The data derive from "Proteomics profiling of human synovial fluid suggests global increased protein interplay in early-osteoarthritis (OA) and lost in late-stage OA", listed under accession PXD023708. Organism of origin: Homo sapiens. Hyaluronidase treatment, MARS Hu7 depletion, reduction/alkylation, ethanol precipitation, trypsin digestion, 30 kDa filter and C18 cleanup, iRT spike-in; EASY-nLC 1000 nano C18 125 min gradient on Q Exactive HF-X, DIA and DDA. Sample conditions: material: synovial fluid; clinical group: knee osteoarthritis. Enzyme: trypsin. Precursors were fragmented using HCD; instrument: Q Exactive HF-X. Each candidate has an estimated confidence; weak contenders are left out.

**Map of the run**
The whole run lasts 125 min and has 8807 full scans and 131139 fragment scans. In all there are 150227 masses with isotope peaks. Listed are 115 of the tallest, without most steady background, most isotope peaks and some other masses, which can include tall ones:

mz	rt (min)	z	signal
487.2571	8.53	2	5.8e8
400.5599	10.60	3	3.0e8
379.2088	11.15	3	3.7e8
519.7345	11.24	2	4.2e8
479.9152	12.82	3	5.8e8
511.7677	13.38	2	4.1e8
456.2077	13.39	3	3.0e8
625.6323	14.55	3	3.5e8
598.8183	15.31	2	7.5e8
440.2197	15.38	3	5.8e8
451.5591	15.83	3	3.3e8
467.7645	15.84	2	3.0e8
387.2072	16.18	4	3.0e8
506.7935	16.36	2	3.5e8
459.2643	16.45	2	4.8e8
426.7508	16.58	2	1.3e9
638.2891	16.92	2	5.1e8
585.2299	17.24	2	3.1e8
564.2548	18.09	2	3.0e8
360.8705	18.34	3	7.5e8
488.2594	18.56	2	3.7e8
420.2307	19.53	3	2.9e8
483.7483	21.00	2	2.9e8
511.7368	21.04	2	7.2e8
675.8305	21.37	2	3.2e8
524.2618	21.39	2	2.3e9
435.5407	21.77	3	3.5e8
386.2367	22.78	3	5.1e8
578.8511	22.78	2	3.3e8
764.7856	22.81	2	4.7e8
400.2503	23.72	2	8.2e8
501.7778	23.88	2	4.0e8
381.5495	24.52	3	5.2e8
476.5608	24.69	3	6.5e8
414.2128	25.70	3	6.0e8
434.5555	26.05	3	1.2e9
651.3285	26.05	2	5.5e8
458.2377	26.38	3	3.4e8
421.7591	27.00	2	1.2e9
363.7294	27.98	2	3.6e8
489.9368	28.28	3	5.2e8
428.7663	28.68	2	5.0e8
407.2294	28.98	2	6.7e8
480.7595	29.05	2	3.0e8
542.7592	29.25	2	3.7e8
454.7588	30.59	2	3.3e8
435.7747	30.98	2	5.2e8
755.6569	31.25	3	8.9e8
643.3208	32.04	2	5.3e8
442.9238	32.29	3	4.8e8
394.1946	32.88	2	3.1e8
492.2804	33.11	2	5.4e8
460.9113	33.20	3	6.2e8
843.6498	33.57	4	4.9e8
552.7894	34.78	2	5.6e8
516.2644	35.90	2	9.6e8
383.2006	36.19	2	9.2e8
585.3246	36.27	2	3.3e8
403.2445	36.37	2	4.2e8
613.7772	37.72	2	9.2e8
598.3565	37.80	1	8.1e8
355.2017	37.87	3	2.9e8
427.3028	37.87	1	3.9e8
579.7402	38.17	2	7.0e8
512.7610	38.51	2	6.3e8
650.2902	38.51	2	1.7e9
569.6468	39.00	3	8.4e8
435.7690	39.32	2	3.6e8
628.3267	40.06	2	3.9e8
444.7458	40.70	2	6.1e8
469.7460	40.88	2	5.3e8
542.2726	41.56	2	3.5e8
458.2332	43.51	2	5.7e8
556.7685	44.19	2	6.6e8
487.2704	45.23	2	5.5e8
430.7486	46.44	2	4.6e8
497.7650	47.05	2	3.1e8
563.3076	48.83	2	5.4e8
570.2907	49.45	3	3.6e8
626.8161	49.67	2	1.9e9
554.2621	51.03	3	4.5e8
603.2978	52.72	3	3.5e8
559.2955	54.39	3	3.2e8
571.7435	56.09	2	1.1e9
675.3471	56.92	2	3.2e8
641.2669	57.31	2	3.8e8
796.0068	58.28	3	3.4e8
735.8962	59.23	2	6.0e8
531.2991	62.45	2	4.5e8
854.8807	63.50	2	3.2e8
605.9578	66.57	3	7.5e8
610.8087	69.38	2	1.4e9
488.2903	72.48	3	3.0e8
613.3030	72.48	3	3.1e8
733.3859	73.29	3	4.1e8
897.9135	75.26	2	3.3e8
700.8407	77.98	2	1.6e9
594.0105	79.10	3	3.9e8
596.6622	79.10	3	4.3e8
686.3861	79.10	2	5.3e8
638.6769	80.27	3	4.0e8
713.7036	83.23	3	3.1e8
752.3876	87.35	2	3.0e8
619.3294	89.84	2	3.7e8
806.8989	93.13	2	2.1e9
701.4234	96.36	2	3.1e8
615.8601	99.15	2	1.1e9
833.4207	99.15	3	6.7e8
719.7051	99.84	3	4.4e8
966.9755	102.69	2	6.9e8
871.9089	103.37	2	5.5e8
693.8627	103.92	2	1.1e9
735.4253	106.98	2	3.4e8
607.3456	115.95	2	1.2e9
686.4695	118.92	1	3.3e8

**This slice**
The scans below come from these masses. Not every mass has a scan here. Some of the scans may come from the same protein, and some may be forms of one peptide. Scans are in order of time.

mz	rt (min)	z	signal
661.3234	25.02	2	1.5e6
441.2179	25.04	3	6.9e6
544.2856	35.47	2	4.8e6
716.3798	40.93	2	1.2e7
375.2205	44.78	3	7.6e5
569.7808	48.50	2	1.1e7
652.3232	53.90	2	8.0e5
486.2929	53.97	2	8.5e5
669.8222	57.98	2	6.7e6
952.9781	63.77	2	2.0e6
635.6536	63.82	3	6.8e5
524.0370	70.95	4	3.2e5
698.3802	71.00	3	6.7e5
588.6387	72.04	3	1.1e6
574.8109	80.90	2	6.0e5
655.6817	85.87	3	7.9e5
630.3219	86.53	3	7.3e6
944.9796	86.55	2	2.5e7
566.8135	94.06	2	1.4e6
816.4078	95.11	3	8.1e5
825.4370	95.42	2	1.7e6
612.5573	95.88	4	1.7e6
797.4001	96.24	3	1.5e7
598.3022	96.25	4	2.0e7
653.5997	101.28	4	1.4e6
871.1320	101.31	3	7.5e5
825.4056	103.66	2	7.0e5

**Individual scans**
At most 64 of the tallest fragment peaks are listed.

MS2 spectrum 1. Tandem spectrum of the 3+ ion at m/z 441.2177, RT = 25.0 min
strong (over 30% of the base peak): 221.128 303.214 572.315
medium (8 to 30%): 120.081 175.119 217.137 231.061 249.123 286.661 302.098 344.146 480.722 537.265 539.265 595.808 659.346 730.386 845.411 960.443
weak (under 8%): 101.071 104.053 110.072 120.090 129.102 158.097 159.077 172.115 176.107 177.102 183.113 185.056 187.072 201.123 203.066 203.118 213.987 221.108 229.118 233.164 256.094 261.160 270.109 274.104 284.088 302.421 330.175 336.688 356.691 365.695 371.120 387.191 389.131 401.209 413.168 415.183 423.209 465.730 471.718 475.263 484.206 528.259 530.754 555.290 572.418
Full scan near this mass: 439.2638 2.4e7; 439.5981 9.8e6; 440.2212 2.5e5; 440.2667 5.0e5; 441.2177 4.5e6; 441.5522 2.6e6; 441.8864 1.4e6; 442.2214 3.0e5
Possible sequences: {"TFLDDASPGDKR": 0.99}
Protein: Apolipoprotein B-100 (APOB, P04114)
Peak labels:
immonium F 120.08
int. AS 159.08
y1 175.12
int. DA 187.07
int. LD-CO 201.12
int. DD-CO 203.07
a2 221.13
int. LD 229.12
int. DD 231.06
int. FL-CO 233.16
b2 249.12
int. DAS-H2O 256.09
int. FL 261.16
int. PGD 270.11
int. DAS 274.10
y5(2+) 286.66
int. DDA 302.10
y2 303.21
y6(2+) 330.18
int. LDD 344.15
y7-H2O(2+) 356.69
y7(2+) 365.70
int. DDAS 389.13
y3-NH3 401.21
int. LDDA 415.18
y8(2+) 423.21
y9-H2O(2+) 471.72
y4 475.26
y9(2+) 480.72
y10-H2O(2+) 528.26
y10(2+) 537.27
y5-NH3 555.29
y5 572.32
y6 659.35
y7 730.39
y8 845.41
y9 960.44

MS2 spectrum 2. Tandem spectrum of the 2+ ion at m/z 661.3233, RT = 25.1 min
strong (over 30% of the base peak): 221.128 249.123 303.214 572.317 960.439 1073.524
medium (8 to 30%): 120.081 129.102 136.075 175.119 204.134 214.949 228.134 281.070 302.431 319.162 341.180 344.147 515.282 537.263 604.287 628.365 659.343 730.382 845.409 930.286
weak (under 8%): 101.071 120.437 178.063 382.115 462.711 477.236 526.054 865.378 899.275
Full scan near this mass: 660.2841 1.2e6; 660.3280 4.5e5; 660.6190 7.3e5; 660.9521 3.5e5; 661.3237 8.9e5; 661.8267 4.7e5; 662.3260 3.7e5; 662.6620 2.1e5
The same neutral mass as scan 1, in a different charge state and at about the same time. The peaks in common include that scan's y1, y2, y5, y6, y7, y8, y9 and y10(2+).
Possible sequences: {"TFLDDASPGDKR": 0.99}
Protein: Apolipoprotein B-100 (APOB, P04114)
Peak labels:
immonium F 120.08
y1 175.12
a2 221.13
b2 249.12
y2 303.21
int. LDD 344.15
b4 477.24
y10(2+) 537.26
y5 572.32
y6 659.34
y7 730.38
y8 845.41
y9 960.44
y10 1073.52

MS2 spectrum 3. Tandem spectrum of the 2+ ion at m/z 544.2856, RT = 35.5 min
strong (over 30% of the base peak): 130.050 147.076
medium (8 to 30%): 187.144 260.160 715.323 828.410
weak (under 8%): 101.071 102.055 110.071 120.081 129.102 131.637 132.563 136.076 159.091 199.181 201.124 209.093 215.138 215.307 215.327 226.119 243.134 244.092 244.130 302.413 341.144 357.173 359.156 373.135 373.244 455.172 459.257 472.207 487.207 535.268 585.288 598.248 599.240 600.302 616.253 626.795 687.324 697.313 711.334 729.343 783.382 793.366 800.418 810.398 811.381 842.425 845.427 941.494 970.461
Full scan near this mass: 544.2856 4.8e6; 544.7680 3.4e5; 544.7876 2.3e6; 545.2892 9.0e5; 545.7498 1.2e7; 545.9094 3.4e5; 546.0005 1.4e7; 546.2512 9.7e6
Possible sequences: {"DKDQEVLLQ": 0.99}
Protein: Apolipoprotein B-100 (APOB, P04114)
Peak labels:
immonium Q 101.07
immonium E 102.06
y1-NH3 130.05
y1 147.08
b2-H2O 226.12
y2-NH3 243.13
int. DQ 244.09
b2 244.13
y2 260.16
b3-H2O 341.14
b3 359.16
int. DQE 373.14
y3 373.24
int. DQEV 472.21
b5-H2O 598.25
b5 616.25
b6-H2O 697.31
b6 715.32
a7 800.42
b7-H2O 810.40
b7-NH3 811.38
b7 828.41
b8 941.49

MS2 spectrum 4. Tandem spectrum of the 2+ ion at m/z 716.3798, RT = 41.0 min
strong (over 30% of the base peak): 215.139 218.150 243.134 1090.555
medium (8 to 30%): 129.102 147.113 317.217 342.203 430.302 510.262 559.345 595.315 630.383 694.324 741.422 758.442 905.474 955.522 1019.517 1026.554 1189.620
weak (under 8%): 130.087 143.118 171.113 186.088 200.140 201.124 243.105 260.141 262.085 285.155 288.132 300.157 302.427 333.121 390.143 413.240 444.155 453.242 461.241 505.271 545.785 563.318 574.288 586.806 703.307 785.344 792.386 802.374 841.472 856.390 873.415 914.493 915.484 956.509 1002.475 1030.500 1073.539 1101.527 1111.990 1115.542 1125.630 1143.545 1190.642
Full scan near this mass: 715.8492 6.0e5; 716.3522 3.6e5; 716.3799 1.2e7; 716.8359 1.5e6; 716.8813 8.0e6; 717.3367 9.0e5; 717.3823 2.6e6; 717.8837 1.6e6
Possible sequences: {"LEVANM[Oxidation]QAELVAK": 0.99}
Protein: Apolipoprotein B-100 (APOB, P04114)
Peak labels:
y1-H2O 129.10
y1-NH3 130.09
int. VA-CO 143.12
y1 147.11
int. VA 171.11
int. AN 186.09
y2-H2O 200.14
y2-NH3 201.12
a2 215.14
y2 218.15
b2 243.13
int. NM[Oxidation] 262.09
int. VAN 285.16
int. EVA 300.16
y3 317.22
int. ANM[Oxidation] 333.12
b3 342.20
int. NM[Oxidation]Q 390.14
b4 413.24
y4 430.30
y8(2+) 453.24
y9(2+) 510.26
y10(2+) 545.79
y5 559.35
y11-CH4SO(2+) 563.32
y11-NH3(2+) 586.81
y11(2+) 595.32
y6 630.38
y7-NH3 741.42
y7 758.44
b7-NH3 785.34
b7 802.37
y8-CH4SO 841.47
b8-NH3 856.39
b8 873.42
y8 905.47
y9-CH4SO 955.52
y9 1019.52
y10-CH4SO 1026.55
y10-NH3 1073.54
y10 1090.56
b10 1115.54
y11-CH4SO 1125.63
y11 1189.62

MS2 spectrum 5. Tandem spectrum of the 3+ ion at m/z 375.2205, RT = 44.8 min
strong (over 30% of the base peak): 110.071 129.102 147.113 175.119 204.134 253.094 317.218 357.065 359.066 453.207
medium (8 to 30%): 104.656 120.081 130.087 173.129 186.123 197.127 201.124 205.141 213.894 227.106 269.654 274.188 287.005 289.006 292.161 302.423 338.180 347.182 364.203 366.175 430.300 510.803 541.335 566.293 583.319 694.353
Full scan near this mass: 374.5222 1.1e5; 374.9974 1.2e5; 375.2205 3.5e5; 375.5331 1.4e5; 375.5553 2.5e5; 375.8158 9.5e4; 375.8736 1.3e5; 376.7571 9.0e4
Possible sequences: {"SLHDLQLLGK": 0.99}
Protein: Apolipoprotein B-100 (APOB, P04114)
Peak labels:
immonium H 110.07
y1-H2O 129.10
y1-NH3 130.09
y1 147.11
a2 173.13
y2-H2O 186.12
b2 201.12
y2 204.13
b4(2+) 227.11
int. HD 253.09
y3 317.22
b3 338.18
int. LHD 366.18
y4 430.30
b4 453.21
y5-NH3 541.34
b5 566.29
b6 694.35

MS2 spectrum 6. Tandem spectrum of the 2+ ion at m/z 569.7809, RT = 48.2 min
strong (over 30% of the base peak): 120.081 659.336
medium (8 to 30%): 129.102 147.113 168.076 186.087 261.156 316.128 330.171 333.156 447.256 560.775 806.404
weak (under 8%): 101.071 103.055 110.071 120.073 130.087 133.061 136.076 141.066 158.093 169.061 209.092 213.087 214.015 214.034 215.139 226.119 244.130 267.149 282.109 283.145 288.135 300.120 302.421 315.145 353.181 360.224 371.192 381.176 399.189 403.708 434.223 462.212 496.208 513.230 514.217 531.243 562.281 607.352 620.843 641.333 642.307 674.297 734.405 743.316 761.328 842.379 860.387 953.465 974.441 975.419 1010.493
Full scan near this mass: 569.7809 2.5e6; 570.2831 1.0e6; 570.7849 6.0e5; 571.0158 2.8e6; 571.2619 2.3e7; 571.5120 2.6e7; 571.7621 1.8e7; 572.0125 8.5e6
Possible sequences: {"QGFFPDSVNK": 0.99}
Protein: Apolipoprotein B-100 (APOB, P04114)
Peak labels:
a1 101.07
immonium F 120.08
y1-H2O 129.10
y1-NH3 130.09
y1 147.11
a2 158.09
b2-H2O 168.08
b2-NH3 169.06
b2 186.09
int. PD 213.09
y2-NH3 244.13
y2 261.16
int. PDS-H2O 282.11
int. PDS 300.12
b3-H2O 315.15
b3-NH3 316.13
y6(2+) 330.17
b3 333.16
y3 360.22
int. PDSV 399.19
y7(2+) 403.71
y4 447.26
b4-H2O 462.21
int. PDSVN 513.23
prec-H2O(2+) 560.78
y5 562.28
y6-NH3 642.31
y6 659.34
b6-H2O 674.30
b7-H2O 761.33
y7 806.40
b8-H2O 860.39
y8 953.47
b9-H2O 974.44
b9-NH3 975.42
y9 1010.49

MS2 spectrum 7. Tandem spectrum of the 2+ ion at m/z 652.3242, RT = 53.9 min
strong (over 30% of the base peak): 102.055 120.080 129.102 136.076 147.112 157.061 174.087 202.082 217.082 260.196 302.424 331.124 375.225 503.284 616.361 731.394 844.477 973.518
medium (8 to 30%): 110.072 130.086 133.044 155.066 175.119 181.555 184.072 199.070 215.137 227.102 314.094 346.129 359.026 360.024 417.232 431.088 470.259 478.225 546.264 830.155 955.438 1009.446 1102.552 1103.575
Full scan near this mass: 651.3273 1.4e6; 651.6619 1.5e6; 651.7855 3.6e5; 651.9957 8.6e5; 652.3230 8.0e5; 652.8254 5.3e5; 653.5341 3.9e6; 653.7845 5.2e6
Possible sequences: {"NSEELDIQDLK": 0.99}
Protein: Apolipoprotein B-100 (APOB, P04114)
Peak labels:
immonium E 102.06
y1-H2O 129.10
y1-NH3 130.09
y1 147.11
a2 174.09
b2-H2O 184.07
int. SE-H2O 199.07
b2 202.08
int. SE 217.08
y2 260.20
b3-NH3 314.09
b3 331.12
y3 375.23
int. LDIQ 470.26
y4 503.28
y5 616.36
y6 731.39
y7 844.48
y8 973.52
y9 1102.55

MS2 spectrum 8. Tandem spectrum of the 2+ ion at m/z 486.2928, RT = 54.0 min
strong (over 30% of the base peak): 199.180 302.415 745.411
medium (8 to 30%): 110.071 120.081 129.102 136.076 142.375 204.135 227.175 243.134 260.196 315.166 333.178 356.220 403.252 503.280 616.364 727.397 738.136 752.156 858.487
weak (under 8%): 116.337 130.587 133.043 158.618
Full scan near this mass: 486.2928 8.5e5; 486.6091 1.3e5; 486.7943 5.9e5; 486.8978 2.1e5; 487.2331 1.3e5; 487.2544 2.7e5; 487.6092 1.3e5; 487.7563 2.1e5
Possible sequences: {"LIEIGLEGK": 0.99}
Protein: Apolipoprotein B-100 (APOB, P04114)
Peak labels:
y1-H2O 129.10
a2 199.18
y2 204.14
b2 227.18
int. IE 243.13
y3-H2O 315.17
y3 333.18
b3 356.22
y5 503.28
y6 616.36
y7-H2O 727.40
y7 745.41
y8 858.49

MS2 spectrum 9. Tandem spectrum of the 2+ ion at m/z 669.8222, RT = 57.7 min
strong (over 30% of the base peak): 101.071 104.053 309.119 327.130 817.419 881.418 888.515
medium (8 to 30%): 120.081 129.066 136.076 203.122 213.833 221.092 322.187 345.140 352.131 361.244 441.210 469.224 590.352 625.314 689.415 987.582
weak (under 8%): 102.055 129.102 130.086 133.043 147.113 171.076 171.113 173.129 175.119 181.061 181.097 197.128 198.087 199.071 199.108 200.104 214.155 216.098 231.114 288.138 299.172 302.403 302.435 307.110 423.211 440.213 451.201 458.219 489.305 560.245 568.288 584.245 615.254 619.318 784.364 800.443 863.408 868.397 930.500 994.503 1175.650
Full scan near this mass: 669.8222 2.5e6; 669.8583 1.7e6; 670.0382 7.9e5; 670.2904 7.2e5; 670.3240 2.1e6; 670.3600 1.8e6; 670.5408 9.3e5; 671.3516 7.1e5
Possible sequences: {"ESQLPTVM[Oxidation]DFR": 0.99}
Protein: Apolipoprotein B-100 (APOB, P04114)
Peak labels:
immonium Q 101.07
a1 102.06
immonium M 104.05
immonium F 120.08
y1 175.12
b2-H2O 199.07
y2 322.19
b3-H2O 327.13
b3 345.14
b4-H2O 440.21
y7(2+) 441.21
b4 458.22
y4 584.25
y5-CH4SO 619.32
y6 784.36
y7-CH4SO 817.42
y7-H2O 863.41
y7 881.42
y8-CH4SO 930.50
y8 994.50
Further peaks fit a co-eluting peptide: YGMVAQVTQTLK, charge 2, m/z 669.86; its peaks: y1 147.11, b2 221.09, b3 352.13, y3 361.24, b4 451.20, y4 489.31, y5 590.35, y6 689.42, y8 888.52, y9 987.58, y11 1175.65

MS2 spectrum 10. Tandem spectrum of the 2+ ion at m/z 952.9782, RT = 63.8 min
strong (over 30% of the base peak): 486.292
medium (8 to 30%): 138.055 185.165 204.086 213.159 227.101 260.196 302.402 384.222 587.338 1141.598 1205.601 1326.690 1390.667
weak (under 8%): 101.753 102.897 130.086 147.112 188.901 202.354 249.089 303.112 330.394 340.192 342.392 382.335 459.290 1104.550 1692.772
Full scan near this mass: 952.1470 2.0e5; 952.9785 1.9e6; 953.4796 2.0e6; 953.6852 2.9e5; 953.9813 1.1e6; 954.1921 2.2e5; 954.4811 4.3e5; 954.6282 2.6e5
Possible sequences: {"VIGNMGQTM[Oxidation]EQLTPELK": 0.99}
Protein: Apolipoprotein B-100 (APOB, P04114)
Peak labels:
y1-NH3 130.09
y1 147.11
a2 185.17
b2 213.16
int. PE 227.10
int. TM[Oxidation] 249.09
y2 260.20
int. GNM 303.11
b4 384.22
y4 486.29
y5 587.34
y9 1104.55
y10-CH4SO 1141.60
y10 1205.60
y12-CH4SO 1326.69
y12 1390.67
y15 1692.77

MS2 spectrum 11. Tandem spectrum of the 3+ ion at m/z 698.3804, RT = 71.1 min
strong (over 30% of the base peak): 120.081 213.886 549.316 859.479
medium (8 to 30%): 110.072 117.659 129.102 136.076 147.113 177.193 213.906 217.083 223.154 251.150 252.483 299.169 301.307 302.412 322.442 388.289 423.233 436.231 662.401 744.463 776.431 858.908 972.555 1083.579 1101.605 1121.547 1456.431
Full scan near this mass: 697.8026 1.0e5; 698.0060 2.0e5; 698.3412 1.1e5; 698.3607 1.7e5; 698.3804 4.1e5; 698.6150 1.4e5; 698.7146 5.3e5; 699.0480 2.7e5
Possible sequences: {"HIANILNSEELDIQDLKK": 0.99}
Protein: Apolipoprotein B-100 (APOB, P04114)
Peak labels:
immonium H 110.07
y1-H2O 129.10
y1 147.11
a2 223.15
b2 251.15
int. IAN 299.17
y3 388.29
b8-H2O(2+) 423.23
b4 436.23
b5 549.32
b6 662.40
y6 744.46
b7 776.43
y7 859.48
y8 972.56
y9 1101.61
b10 1121.55

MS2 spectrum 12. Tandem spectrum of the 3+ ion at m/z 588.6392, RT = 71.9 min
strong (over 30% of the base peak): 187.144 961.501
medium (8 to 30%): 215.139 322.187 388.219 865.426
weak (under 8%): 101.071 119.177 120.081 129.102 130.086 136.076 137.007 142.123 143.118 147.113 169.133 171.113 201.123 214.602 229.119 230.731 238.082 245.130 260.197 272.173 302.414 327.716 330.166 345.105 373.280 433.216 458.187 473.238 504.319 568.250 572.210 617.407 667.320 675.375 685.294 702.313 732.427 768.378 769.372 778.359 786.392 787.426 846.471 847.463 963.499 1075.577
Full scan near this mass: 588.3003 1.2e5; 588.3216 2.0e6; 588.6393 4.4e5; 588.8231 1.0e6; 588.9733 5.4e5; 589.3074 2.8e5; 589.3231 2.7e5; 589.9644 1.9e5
Possible sequences: {"EALKESQLPTVMDFR": 0.90}
Protein: Apolipoprotein B-100 (APOB, P04114)
Peak labels:
immonium Q 101.07
immonium F 120.08
y2 322.19
y7(2+) 433.22
y4 568.25
y5 667.32
y6 768.38
b7-NH3 769.37
b7 786.39
y7 865.43

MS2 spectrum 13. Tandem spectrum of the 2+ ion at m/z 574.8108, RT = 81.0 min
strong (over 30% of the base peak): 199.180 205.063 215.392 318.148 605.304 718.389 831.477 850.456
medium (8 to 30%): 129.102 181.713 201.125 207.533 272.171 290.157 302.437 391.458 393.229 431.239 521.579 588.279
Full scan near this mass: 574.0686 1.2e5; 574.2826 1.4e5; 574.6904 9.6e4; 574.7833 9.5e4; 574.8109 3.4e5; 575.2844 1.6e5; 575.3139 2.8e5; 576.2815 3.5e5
Possible sequences: {"M[Oxidation]GIIIPDFAR": 0.99}
Protein: Apolipoprotein B-100 (APOB, P04114)
Peak labels:
b2 205.06
a3 290.16
b3 318.15
y3 393.23
b4 431.24
y5-NH3 588.28
y5 605.30
y6 718.39
y7 831.48

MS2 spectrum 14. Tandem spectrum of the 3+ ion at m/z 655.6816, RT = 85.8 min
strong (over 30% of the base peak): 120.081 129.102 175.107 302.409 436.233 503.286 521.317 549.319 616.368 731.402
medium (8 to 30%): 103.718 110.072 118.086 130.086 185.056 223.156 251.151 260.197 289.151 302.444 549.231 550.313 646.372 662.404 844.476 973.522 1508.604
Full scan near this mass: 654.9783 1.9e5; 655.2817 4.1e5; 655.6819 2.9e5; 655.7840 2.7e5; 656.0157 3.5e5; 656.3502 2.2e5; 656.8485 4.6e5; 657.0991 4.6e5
Compared with scan 11, the neutral mass is about 128.10 Da lighter. The peaks in common include that scan's b2, b4, b5 and b6. Moved by the same mass: that scan's y3 to 260.20 (y2 here), y6 to 616.37 (y5 here), y8 to 844.48 (y7 here), y9 to 973.52 (y8 here).
Possible sequences: {"HIANILNSEELDIQDLK": 0.99}
Protein: Apolipoprotein B-100 (APOB, P04114)
Peak labels:
immonium H 110.07
y1-H2O 129.10
y1-NH3 130.09
a2 223.16
b2 251.15
y2 260.20
b4 436.23
y4 503.29
b5 549.32
y5 616.37
b6 662.40
y6 731.40
y7 844.48
y8 973.52

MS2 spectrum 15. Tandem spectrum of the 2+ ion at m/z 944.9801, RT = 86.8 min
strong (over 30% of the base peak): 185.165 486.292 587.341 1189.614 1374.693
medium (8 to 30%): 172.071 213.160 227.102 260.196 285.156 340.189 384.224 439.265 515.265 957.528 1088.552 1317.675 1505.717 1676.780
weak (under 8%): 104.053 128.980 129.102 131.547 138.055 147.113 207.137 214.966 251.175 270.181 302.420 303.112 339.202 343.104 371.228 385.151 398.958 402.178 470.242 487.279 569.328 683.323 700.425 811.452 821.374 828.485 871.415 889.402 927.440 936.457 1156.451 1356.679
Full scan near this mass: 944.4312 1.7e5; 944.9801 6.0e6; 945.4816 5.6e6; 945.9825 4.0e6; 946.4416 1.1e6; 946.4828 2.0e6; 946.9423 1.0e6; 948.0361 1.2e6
Against scan 10, the neutral mass is about 16.00 Da lighter. Shared peaks include scan 10's b2, b4, y1, y2, y4 and y5. Shifted by that mass: scan 10's y9 to 1088.55, y10 to 1189.61, y12 to 1374.69, y15 to 1676.78.
Possible sequences: {"VIGNMGQTMEQLTPELK": 0.99}
Protein: Apolipoprotein B-100 (APOB, P04114)
Peak labels:
immonium M 104.05
y1-H2O 129.10
y1 147.11
int. GN 172.07
a2 185.17
b2 213.16
int. PE 227.10
y2 260.20
b3 270.18
int. IGN 285.16
int. GNM 303.11
int. PEL 340.19
y3-H2O 371.23
b4 384.22
y4 486.29
b5 515.27
y5-H2O 569.33
y5 587.34
b7-NH3 683.32
y6 700.43
y7-NH3 811.45
y7 828.49
prec-NH3(2+) 936.46
y8 957.53
y9 1088.55
y10 1189.61
y11 1317.68
y12-H2O 1356.68
y12 1374.69
y13 1505.72
y15 1676.78

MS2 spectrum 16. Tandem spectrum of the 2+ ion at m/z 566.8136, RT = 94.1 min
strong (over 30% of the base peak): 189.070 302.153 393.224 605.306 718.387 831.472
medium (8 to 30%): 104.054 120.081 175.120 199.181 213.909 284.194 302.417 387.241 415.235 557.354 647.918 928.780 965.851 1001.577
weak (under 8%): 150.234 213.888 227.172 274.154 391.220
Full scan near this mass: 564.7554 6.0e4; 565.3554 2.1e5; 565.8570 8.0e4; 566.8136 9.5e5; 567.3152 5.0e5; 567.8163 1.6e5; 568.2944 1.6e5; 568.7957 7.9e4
Against scan 13, this peptide measures about 15.99 Da lighter. Shared peaks include scan 13's y3, y5, y6 and y7. Shifted by that mass: scan 13's b2 to 189.07, b3 to 302.15, b4 to 415.24.
Possible sequences: {"MGIIIPDFAR": 0.99}
Protein: Apolipoprotein B-100 (APOB, P04114)
Peak labels:
immonium M 104.05
immonium F 120.08
y1 175.12
b2 189.07
int. GII 284.19
b3 302.15
a4 387.24
y3 393.22
b4 415.24
y5 605.31
y6 718.39
y7 831.47
y9 1001.58

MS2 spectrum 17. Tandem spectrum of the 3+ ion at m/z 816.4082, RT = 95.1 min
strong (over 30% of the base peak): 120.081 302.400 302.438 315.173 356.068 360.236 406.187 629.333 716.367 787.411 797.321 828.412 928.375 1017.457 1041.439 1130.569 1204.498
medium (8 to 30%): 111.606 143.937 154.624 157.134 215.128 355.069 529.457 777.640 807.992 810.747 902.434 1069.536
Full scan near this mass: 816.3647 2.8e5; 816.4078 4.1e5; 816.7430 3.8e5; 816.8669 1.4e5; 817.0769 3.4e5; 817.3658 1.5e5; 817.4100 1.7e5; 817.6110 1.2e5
Possible sequences: {"DKDQEVLLQTFLDDASPGDK[Carbamidomethyl]R": 0.40, "something unlisted": 0.60}
Protein: Apolipoprotein B-100 (APOB, P04114), if the peptide is right
Peak labels:
immonium F 120.08
y5(2+) 315.17
y2 360.24
y5 629.33
y6 716.37
y7 787.41
b7 828.41
y8 902.43
y9 1017.46
b9 1069.54

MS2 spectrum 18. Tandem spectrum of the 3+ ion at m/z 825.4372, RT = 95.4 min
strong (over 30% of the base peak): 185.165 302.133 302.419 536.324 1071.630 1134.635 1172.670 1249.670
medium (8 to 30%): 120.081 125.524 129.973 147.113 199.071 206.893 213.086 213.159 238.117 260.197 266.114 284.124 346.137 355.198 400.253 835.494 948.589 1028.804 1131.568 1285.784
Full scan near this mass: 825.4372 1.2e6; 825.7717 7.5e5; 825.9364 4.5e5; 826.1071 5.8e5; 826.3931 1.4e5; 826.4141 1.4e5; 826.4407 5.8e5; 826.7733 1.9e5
Possible sequences: {"VIGNMGQTMEQLTPELK[Carbamidomethyl]SSILK": 0.35, "something unlisted": 0.65}
Protein: Apolipoprotein B-100 (APOB, P04114), if the peptide is right
Peak labels:
y1 147.11
a2 185.17
b2 213.16
y2 260.20
y9(2+) 536.32
y9 1071.63
y20(2+) 1131.57
y10 1172.67
y11 1285.78

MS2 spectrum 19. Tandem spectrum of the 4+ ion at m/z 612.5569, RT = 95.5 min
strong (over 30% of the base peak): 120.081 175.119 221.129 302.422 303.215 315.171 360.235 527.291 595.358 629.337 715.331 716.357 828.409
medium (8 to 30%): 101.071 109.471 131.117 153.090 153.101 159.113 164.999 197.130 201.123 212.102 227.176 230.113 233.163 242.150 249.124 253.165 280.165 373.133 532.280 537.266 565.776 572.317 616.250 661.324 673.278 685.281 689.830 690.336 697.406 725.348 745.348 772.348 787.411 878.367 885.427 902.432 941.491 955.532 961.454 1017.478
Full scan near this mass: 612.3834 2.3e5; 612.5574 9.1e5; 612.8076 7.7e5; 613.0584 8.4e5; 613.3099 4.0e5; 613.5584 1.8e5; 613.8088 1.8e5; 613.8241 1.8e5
Relative to scan 3, this peptide measures about 1359.64 Da heavier. Recurring here: that scan's b5, b6, b7 and b8.
Possible sequences: {"DKDQEVLLQTFLDDASPGDK[Carbamidomethyl]R": 0.70, "something unlisted": 0.30}
Protein: Apolipoprotein B-100 (APOB, P04114), if the peptide is right
Peak labels:
immonium Q 101.07
immonium F 120.08
y1 175.12
int. QT-H2O 212.10
int. TF-CO 221.13
int. LL 227.18
int. QT 230.11
int. LQ 242.15
int. TF 249.12
y5(2+) 315.17
y2 360.24
int. DQE 373.13
y4 532.28
y10(2+) 565.78
b5 616.25
y5 629.34
y12(2+) 689.83
y12(2+)+i 690.34
b6 715.33
y6 716.36
y13-NH3(2+) 745.35
y7 787.41
b7 828.41
y8 902.43
b8 941.49

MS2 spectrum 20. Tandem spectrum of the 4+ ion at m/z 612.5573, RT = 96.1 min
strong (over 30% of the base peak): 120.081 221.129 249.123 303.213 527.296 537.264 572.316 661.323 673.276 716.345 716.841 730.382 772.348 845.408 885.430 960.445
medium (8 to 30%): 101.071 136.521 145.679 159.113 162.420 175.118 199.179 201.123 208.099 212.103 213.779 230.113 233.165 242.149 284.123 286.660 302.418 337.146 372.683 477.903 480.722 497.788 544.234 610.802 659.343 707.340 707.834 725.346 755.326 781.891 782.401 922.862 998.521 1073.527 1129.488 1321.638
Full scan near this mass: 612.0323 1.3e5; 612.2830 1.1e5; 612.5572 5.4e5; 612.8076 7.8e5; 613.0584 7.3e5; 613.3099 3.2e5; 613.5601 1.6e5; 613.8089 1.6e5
Relative to scan 2, this peptide measures about 1125.57 Da heavier. The peaks in common include that scan's y2, y5, y6, y7, y8, y9, y10 and y10(2+).
Possible sequences: {"DK[Carbamidomethyl]DQEVLLQTFLDDASPGDKR": 0.60, "D[Carbamidomethyl]KDQEVLLQTFLDDASPGDKR": 0.05, "[Carbamidomethyl]-DKDQEVLLQTFLDDASPGDKR": 0.05, "something unlisted": 0.30}
Positional isomers that this scan does not fully resolve.
Protein: Apolipoprotein B-100 (APOB, P04114), if the peptide is right
Peak labels (first sequence):
immonium Q 101.07
immonium F 120.08
y1 175.12
int. QT-H2O 212.10
int. TF-CO 221.13
int. QT 230.11
int. LQ 242.15
int. TF 249.12
b2-NH3 284.12
y5(2+) 286.66
y2 303.21
b5(2+) 337.15
y9(2+) 480.72
y10(2+) 537.26
b4 544.23
y5 572.32
y11(2+) 610.80
y6 659.34
y12(2+) 661.32
b5 673.28
y13-NH3(2+) 716.84
y13(2+) 725.35
y7 730.38
b6-NH3 755.33
b6 772.35
y14(2+) 781.89
y8 845.41
b7 885.43
y9 960.45
b8 998.52
y10 1073.53
y12 1321.64

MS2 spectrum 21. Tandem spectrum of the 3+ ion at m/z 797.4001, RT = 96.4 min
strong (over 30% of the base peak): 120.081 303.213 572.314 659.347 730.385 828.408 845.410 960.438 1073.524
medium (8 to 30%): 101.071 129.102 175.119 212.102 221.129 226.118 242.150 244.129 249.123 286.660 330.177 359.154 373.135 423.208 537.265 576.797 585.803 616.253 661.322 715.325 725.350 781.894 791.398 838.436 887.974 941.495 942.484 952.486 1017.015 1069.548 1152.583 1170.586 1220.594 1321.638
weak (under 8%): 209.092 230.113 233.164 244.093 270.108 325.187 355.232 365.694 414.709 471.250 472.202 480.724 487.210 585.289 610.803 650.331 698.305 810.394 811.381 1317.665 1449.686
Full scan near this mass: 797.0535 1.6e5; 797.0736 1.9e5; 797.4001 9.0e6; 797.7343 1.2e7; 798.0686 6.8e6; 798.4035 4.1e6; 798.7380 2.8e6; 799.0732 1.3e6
Against scan 2, this peptide measures about 1068.55 Da heavier. Shared peaks include scan 2's y2, y5, y6, y7, y8, y9, y10 and y10(2+). Moved by the same mass: that scan's b2 to 1317.67 (b11 here).
Possible sequences: {"DKDQEVLLQTFLDDASPGDKR": 0.99}
Protein: Apolipoprotein B-100 (APOB, P04114)
Peak labels:
immonium Q 101.07
immonium F 120.08
y1 175.12
int. QT-H2O 212.10
int. TF-CO 221.13
b2-H2O 226.12
int. QT 230.11
int. LQ 242.15
int. DQ 244.09
b2 244.13
int. TF 249.12
int. PGD 270.11
y5(2+) 286.66
y2 303.21
y6(2+) 330.18
int. LLQ 355.23
b3 359.15
y7(2+) 365.69
int. DQE 373.14
b7(2+) 414.71
y8(2+) 423.21
b8(2+) 471.25
int. DQEV 472.20
y9(2+) 480.72
b4 487.21
y10(2+) 537.27
y5 572.31
b10-H2O(2+) 576.80
b10(2+) 585.80
y11(2+) 610.80
b5 616.25
b11-H2O(2+) 650.33
y6 659.35
y12(2+) 661.32
b6-NH3 698.31
b6 715.33
y13(2+) 725.35
y7 730.39
y14(2+) 781.89
prec-H2O(3+) 791.40
b7-H2O 810.39
b7-NH3 811.38
b7 828.41
y15(2+) 838.44
y8 845.41
y16(2+) 887.97
b8 941.50
y17(2+) 952.49
y9 960.44
b9 1069.55
y10 1073.52
b10-H2O 1152.58
b10 1170.59
y11 1220.59
b11 1317.67
y12 1321.64
y13 1449.69

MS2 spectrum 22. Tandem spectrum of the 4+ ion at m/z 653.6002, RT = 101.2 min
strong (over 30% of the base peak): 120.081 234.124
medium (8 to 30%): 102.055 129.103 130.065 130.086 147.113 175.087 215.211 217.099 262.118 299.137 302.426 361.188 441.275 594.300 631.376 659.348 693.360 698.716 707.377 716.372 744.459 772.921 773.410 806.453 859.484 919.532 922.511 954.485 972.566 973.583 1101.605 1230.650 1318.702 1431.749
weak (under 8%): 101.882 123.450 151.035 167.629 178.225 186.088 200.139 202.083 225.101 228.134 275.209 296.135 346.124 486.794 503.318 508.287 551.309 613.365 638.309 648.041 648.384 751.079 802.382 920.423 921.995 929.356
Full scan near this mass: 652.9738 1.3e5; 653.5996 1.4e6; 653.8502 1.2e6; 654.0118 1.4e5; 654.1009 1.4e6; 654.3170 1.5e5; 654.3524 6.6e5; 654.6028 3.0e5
Relative to scan 11, the neutral mass is about 518.25 Da heavier. Recurring here: scan 11's y1, y6, y7, y8 and y9. Shifted by that mass: that scan's b4 to 954.49 (b9 here).
Possible sequences: {"NFVASHIANILNSEELDIQDLKK": 0.99}
Protein: Apolipoprotein B-100 (APOB, P04114)
Peak labels:
immonium E 102.06
immonium F 120.08
y1-H2O 129.10
y1-NH3 130.09
y1 147.11
int. AN 186.09
int. NI-CO 200.14
int. NS 202.08
int. NI 228.13
a2 234.12
b2 262.12
y2 275.21
int. ASH 296.14
int. SEE 346.12
b3 361.19
y8(2+) 486.79
y4 503.32
y9(2+) 551.31
y5-H2O 613.37
y5 631.38
b6-H2O 638.31
y11(2+) 659.35
y12-H2O(2+) 707.38
y12(2+) 716.37
y6 744.46
y20(3+) 751.08
y13(2+) 772.92
y7 859.48
y16(2+) 922.00
b9 954.49
y8 972.57
y9 1101.61
y10 1230.65
y12 1431.75

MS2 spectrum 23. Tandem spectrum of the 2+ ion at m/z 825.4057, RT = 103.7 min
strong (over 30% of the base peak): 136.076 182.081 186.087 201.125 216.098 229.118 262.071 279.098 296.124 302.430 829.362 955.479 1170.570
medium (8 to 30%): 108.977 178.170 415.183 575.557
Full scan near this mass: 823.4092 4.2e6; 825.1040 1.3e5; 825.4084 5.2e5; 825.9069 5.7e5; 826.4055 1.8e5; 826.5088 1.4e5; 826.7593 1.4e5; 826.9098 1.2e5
Possible sequences: {"TNPTGTQELLDIANY": 0.90}
Protein: Apolipoprotein B-100 (APOB, P04114)
Peak labels:
immonium Y 136.08
y1 182.08
int. AN 186.09
int. LD-CO 201.13
b2 216.10
int. LD 229.12
y2-NH3 279.10
y2 296.12
b8 829.36
b11 1170.57

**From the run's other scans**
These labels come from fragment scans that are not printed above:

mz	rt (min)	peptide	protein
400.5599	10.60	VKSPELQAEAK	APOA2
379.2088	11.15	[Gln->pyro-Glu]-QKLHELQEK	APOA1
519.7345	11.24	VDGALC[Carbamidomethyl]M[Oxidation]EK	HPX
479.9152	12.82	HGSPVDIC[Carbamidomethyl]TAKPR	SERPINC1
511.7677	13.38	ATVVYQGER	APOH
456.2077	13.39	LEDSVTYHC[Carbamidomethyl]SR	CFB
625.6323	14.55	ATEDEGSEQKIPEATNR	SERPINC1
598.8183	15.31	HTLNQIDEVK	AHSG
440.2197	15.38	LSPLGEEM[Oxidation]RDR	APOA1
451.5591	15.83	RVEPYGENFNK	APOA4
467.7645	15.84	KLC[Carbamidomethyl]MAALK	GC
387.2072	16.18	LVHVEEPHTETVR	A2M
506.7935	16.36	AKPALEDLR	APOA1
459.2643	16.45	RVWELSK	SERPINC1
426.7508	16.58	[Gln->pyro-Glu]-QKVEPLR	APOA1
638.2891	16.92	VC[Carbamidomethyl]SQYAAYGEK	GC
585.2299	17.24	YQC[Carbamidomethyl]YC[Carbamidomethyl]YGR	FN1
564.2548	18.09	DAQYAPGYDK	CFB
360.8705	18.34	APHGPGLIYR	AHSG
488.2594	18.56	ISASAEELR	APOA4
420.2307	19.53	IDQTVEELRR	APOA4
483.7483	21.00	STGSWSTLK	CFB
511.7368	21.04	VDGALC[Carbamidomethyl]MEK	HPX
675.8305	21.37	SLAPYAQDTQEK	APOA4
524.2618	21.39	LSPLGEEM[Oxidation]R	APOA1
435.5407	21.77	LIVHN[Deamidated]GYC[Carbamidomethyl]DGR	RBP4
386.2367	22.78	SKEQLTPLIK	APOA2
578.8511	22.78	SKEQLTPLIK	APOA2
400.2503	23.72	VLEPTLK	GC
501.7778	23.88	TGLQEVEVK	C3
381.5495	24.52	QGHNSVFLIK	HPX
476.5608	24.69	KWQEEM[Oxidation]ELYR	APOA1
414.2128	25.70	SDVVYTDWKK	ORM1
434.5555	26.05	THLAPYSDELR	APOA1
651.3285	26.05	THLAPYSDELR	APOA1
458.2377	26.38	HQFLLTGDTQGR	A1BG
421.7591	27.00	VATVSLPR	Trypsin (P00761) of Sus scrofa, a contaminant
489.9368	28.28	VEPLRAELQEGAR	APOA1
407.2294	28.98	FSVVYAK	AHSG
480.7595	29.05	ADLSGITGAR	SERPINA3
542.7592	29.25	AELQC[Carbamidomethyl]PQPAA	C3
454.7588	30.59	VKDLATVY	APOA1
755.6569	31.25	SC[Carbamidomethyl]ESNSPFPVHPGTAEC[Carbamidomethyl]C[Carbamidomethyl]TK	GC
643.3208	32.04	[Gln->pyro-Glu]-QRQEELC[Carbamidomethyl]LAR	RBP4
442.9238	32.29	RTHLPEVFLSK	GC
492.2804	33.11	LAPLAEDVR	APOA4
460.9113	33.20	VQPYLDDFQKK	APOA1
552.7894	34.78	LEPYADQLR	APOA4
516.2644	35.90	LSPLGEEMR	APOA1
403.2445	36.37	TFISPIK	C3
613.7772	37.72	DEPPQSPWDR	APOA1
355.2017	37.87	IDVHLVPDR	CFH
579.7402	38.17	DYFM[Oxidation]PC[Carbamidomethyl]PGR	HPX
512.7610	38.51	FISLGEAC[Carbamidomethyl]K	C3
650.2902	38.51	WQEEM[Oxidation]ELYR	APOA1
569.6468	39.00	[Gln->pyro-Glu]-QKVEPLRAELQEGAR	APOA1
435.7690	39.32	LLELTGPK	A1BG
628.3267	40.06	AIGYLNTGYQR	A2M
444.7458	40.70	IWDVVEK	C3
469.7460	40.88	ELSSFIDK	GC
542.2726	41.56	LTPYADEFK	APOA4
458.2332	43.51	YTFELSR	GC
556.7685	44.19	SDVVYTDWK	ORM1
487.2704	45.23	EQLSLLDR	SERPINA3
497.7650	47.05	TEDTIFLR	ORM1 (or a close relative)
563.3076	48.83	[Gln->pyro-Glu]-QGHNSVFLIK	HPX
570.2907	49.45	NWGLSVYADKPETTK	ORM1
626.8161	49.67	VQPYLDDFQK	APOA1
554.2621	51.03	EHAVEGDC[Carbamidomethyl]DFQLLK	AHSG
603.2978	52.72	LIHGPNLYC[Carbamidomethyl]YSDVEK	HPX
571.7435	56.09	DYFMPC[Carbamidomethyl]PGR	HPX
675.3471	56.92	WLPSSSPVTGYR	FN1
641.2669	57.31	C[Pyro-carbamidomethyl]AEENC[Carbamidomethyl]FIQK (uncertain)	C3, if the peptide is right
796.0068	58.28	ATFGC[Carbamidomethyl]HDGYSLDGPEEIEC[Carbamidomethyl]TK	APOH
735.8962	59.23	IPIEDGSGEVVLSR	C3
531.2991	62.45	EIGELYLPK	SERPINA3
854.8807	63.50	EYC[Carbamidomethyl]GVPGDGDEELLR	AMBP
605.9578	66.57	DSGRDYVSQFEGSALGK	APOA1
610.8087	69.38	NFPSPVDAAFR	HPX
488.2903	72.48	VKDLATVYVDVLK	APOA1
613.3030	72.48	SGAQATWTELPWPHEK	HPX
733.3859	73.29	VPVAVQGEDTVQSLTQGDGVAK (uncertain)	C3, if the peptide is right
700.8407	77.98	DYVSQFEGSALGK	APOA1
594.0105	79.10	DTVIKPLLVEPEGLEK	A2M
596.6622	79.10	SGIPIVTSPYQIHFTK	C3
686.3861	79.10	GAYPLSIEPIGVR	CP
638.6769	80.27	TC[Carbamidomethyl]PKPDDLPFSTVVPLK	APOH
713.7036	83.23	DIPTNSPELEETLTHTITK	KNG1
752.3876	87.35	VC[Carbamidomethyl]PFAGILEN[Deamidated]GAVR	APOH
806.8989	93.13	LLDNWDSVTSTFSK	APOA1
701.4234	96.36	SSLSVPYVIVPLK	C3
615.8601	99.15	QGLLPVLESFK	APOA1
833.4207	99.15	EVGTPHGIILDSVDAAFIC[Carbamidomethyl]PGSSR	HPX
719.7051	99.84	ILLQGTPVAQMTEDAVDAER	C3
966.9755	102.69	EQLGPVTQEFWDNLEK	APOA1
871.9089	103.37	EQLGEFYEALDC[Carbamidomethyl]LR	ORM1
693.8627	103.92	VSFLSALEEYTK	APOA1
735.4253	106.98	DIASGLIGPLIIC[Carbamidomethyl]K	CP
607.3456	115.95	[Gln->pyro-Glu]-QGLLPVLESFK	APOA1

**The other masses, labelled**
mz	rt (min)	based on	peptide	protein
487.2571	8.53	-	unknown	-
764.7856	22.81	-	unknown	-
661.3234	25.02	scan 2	TFLDDASPGDKR	APOB
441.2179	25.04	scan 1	TFLDDASPGDKR	APOB
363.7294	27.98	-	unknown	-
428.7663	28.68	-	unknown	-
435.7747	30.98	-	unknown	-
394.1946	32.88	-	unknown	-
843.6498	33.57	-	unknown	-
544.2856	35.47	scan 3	DKDQEVLLQ	APOB
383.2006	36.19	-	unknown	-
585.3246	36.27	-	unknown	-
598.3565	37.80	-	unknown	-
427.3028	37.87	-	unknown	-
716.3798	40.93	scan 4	LEVANM[Oxidation]QAELVAK	APOB
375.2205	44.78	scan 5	SLHDLQLLGK	APOB
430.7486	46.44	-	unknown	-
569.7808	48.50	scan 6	QGFFPDSVNK	APOB
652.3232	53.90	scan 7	NSEELDIQDLK	APOB
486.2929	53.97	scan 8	LIEIGLEGK	APOB
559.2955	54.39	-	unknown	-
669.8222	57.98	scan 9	ESQLPTVM[Oxidation]DFR	APOB
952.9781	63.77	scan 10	VIGNMGQTM[Oxidation]EQLTPELK	APOB
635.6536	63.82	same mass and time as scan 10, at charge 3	VIGNMGQTM[Oxidation]EQLTPELK	APOB
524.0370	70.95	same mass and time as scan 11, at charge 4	HIANILNSEELDIQDLKK	APOB
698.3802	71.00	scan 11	HIANILNSEELDIQDLKK	APOB
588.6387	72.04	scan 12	EALKESQLPTVMDFR	APOB
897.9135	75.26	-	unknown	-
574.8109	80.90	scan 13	M[Oxidation]GIIIPDFAR	APOB
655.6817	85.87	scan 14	HIANILNSEELDIQDLK	APOB
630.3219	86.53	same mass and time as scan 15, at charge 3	VIGNMGQTMEQLTPELK	APOB
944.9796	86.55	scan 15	VIGNMGQTMEQLTPELK	APOB
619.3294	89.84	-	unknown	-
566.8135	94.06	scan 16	MGIIIPDFAR	APOB
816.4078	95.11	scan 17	DKDQEVLLQTFLDDASPGDK[Carbamidomethyl]R (only a guess)	APOB, if the peptide is right
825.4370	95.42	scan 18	VIGNMGQTMEQLTPELK[Carbamidomethyl]SSILK (only a guess)	APOB, if the peptide is right
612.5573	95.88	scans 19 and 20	DKDQEVLLQTFLDDASPGDK[Carbamidomethyl]R (uncertain)	APOB, if the peptide is right
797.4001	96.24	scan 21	DKDQEVLLQTFLDDASPGDKR	APOB
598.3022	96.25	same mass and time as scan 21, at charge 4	DKDQEVLLQTFLDDASPGDKR	APOB
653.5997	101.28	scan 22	NFVASHIANILNSEELDIQDLKK	APOB
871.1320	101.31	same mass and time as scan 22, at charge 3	NFVASHIANILNSEELDIQDLKK	APOB
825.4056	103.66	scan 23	TNPTGTQELLDIANY	APOB
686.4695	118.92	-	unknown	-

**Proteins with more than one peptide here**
- Scans 1, 2, 3, 4, 5, 6, 7, 8, 9, 10, 11, 12, 13, 14, 15, 16, 21, 22 and 23: 16 peptides of Apolipoprotein B-100 (APOB, P04114). These scans cover residues 455-469, 491-507, 538-558, 591-613, 617-631, 687-695, 708-717, 788-797, 864-876 and 887-896 of its 4563 residues. Scans 17, 18, 19 and 20 may belong here too.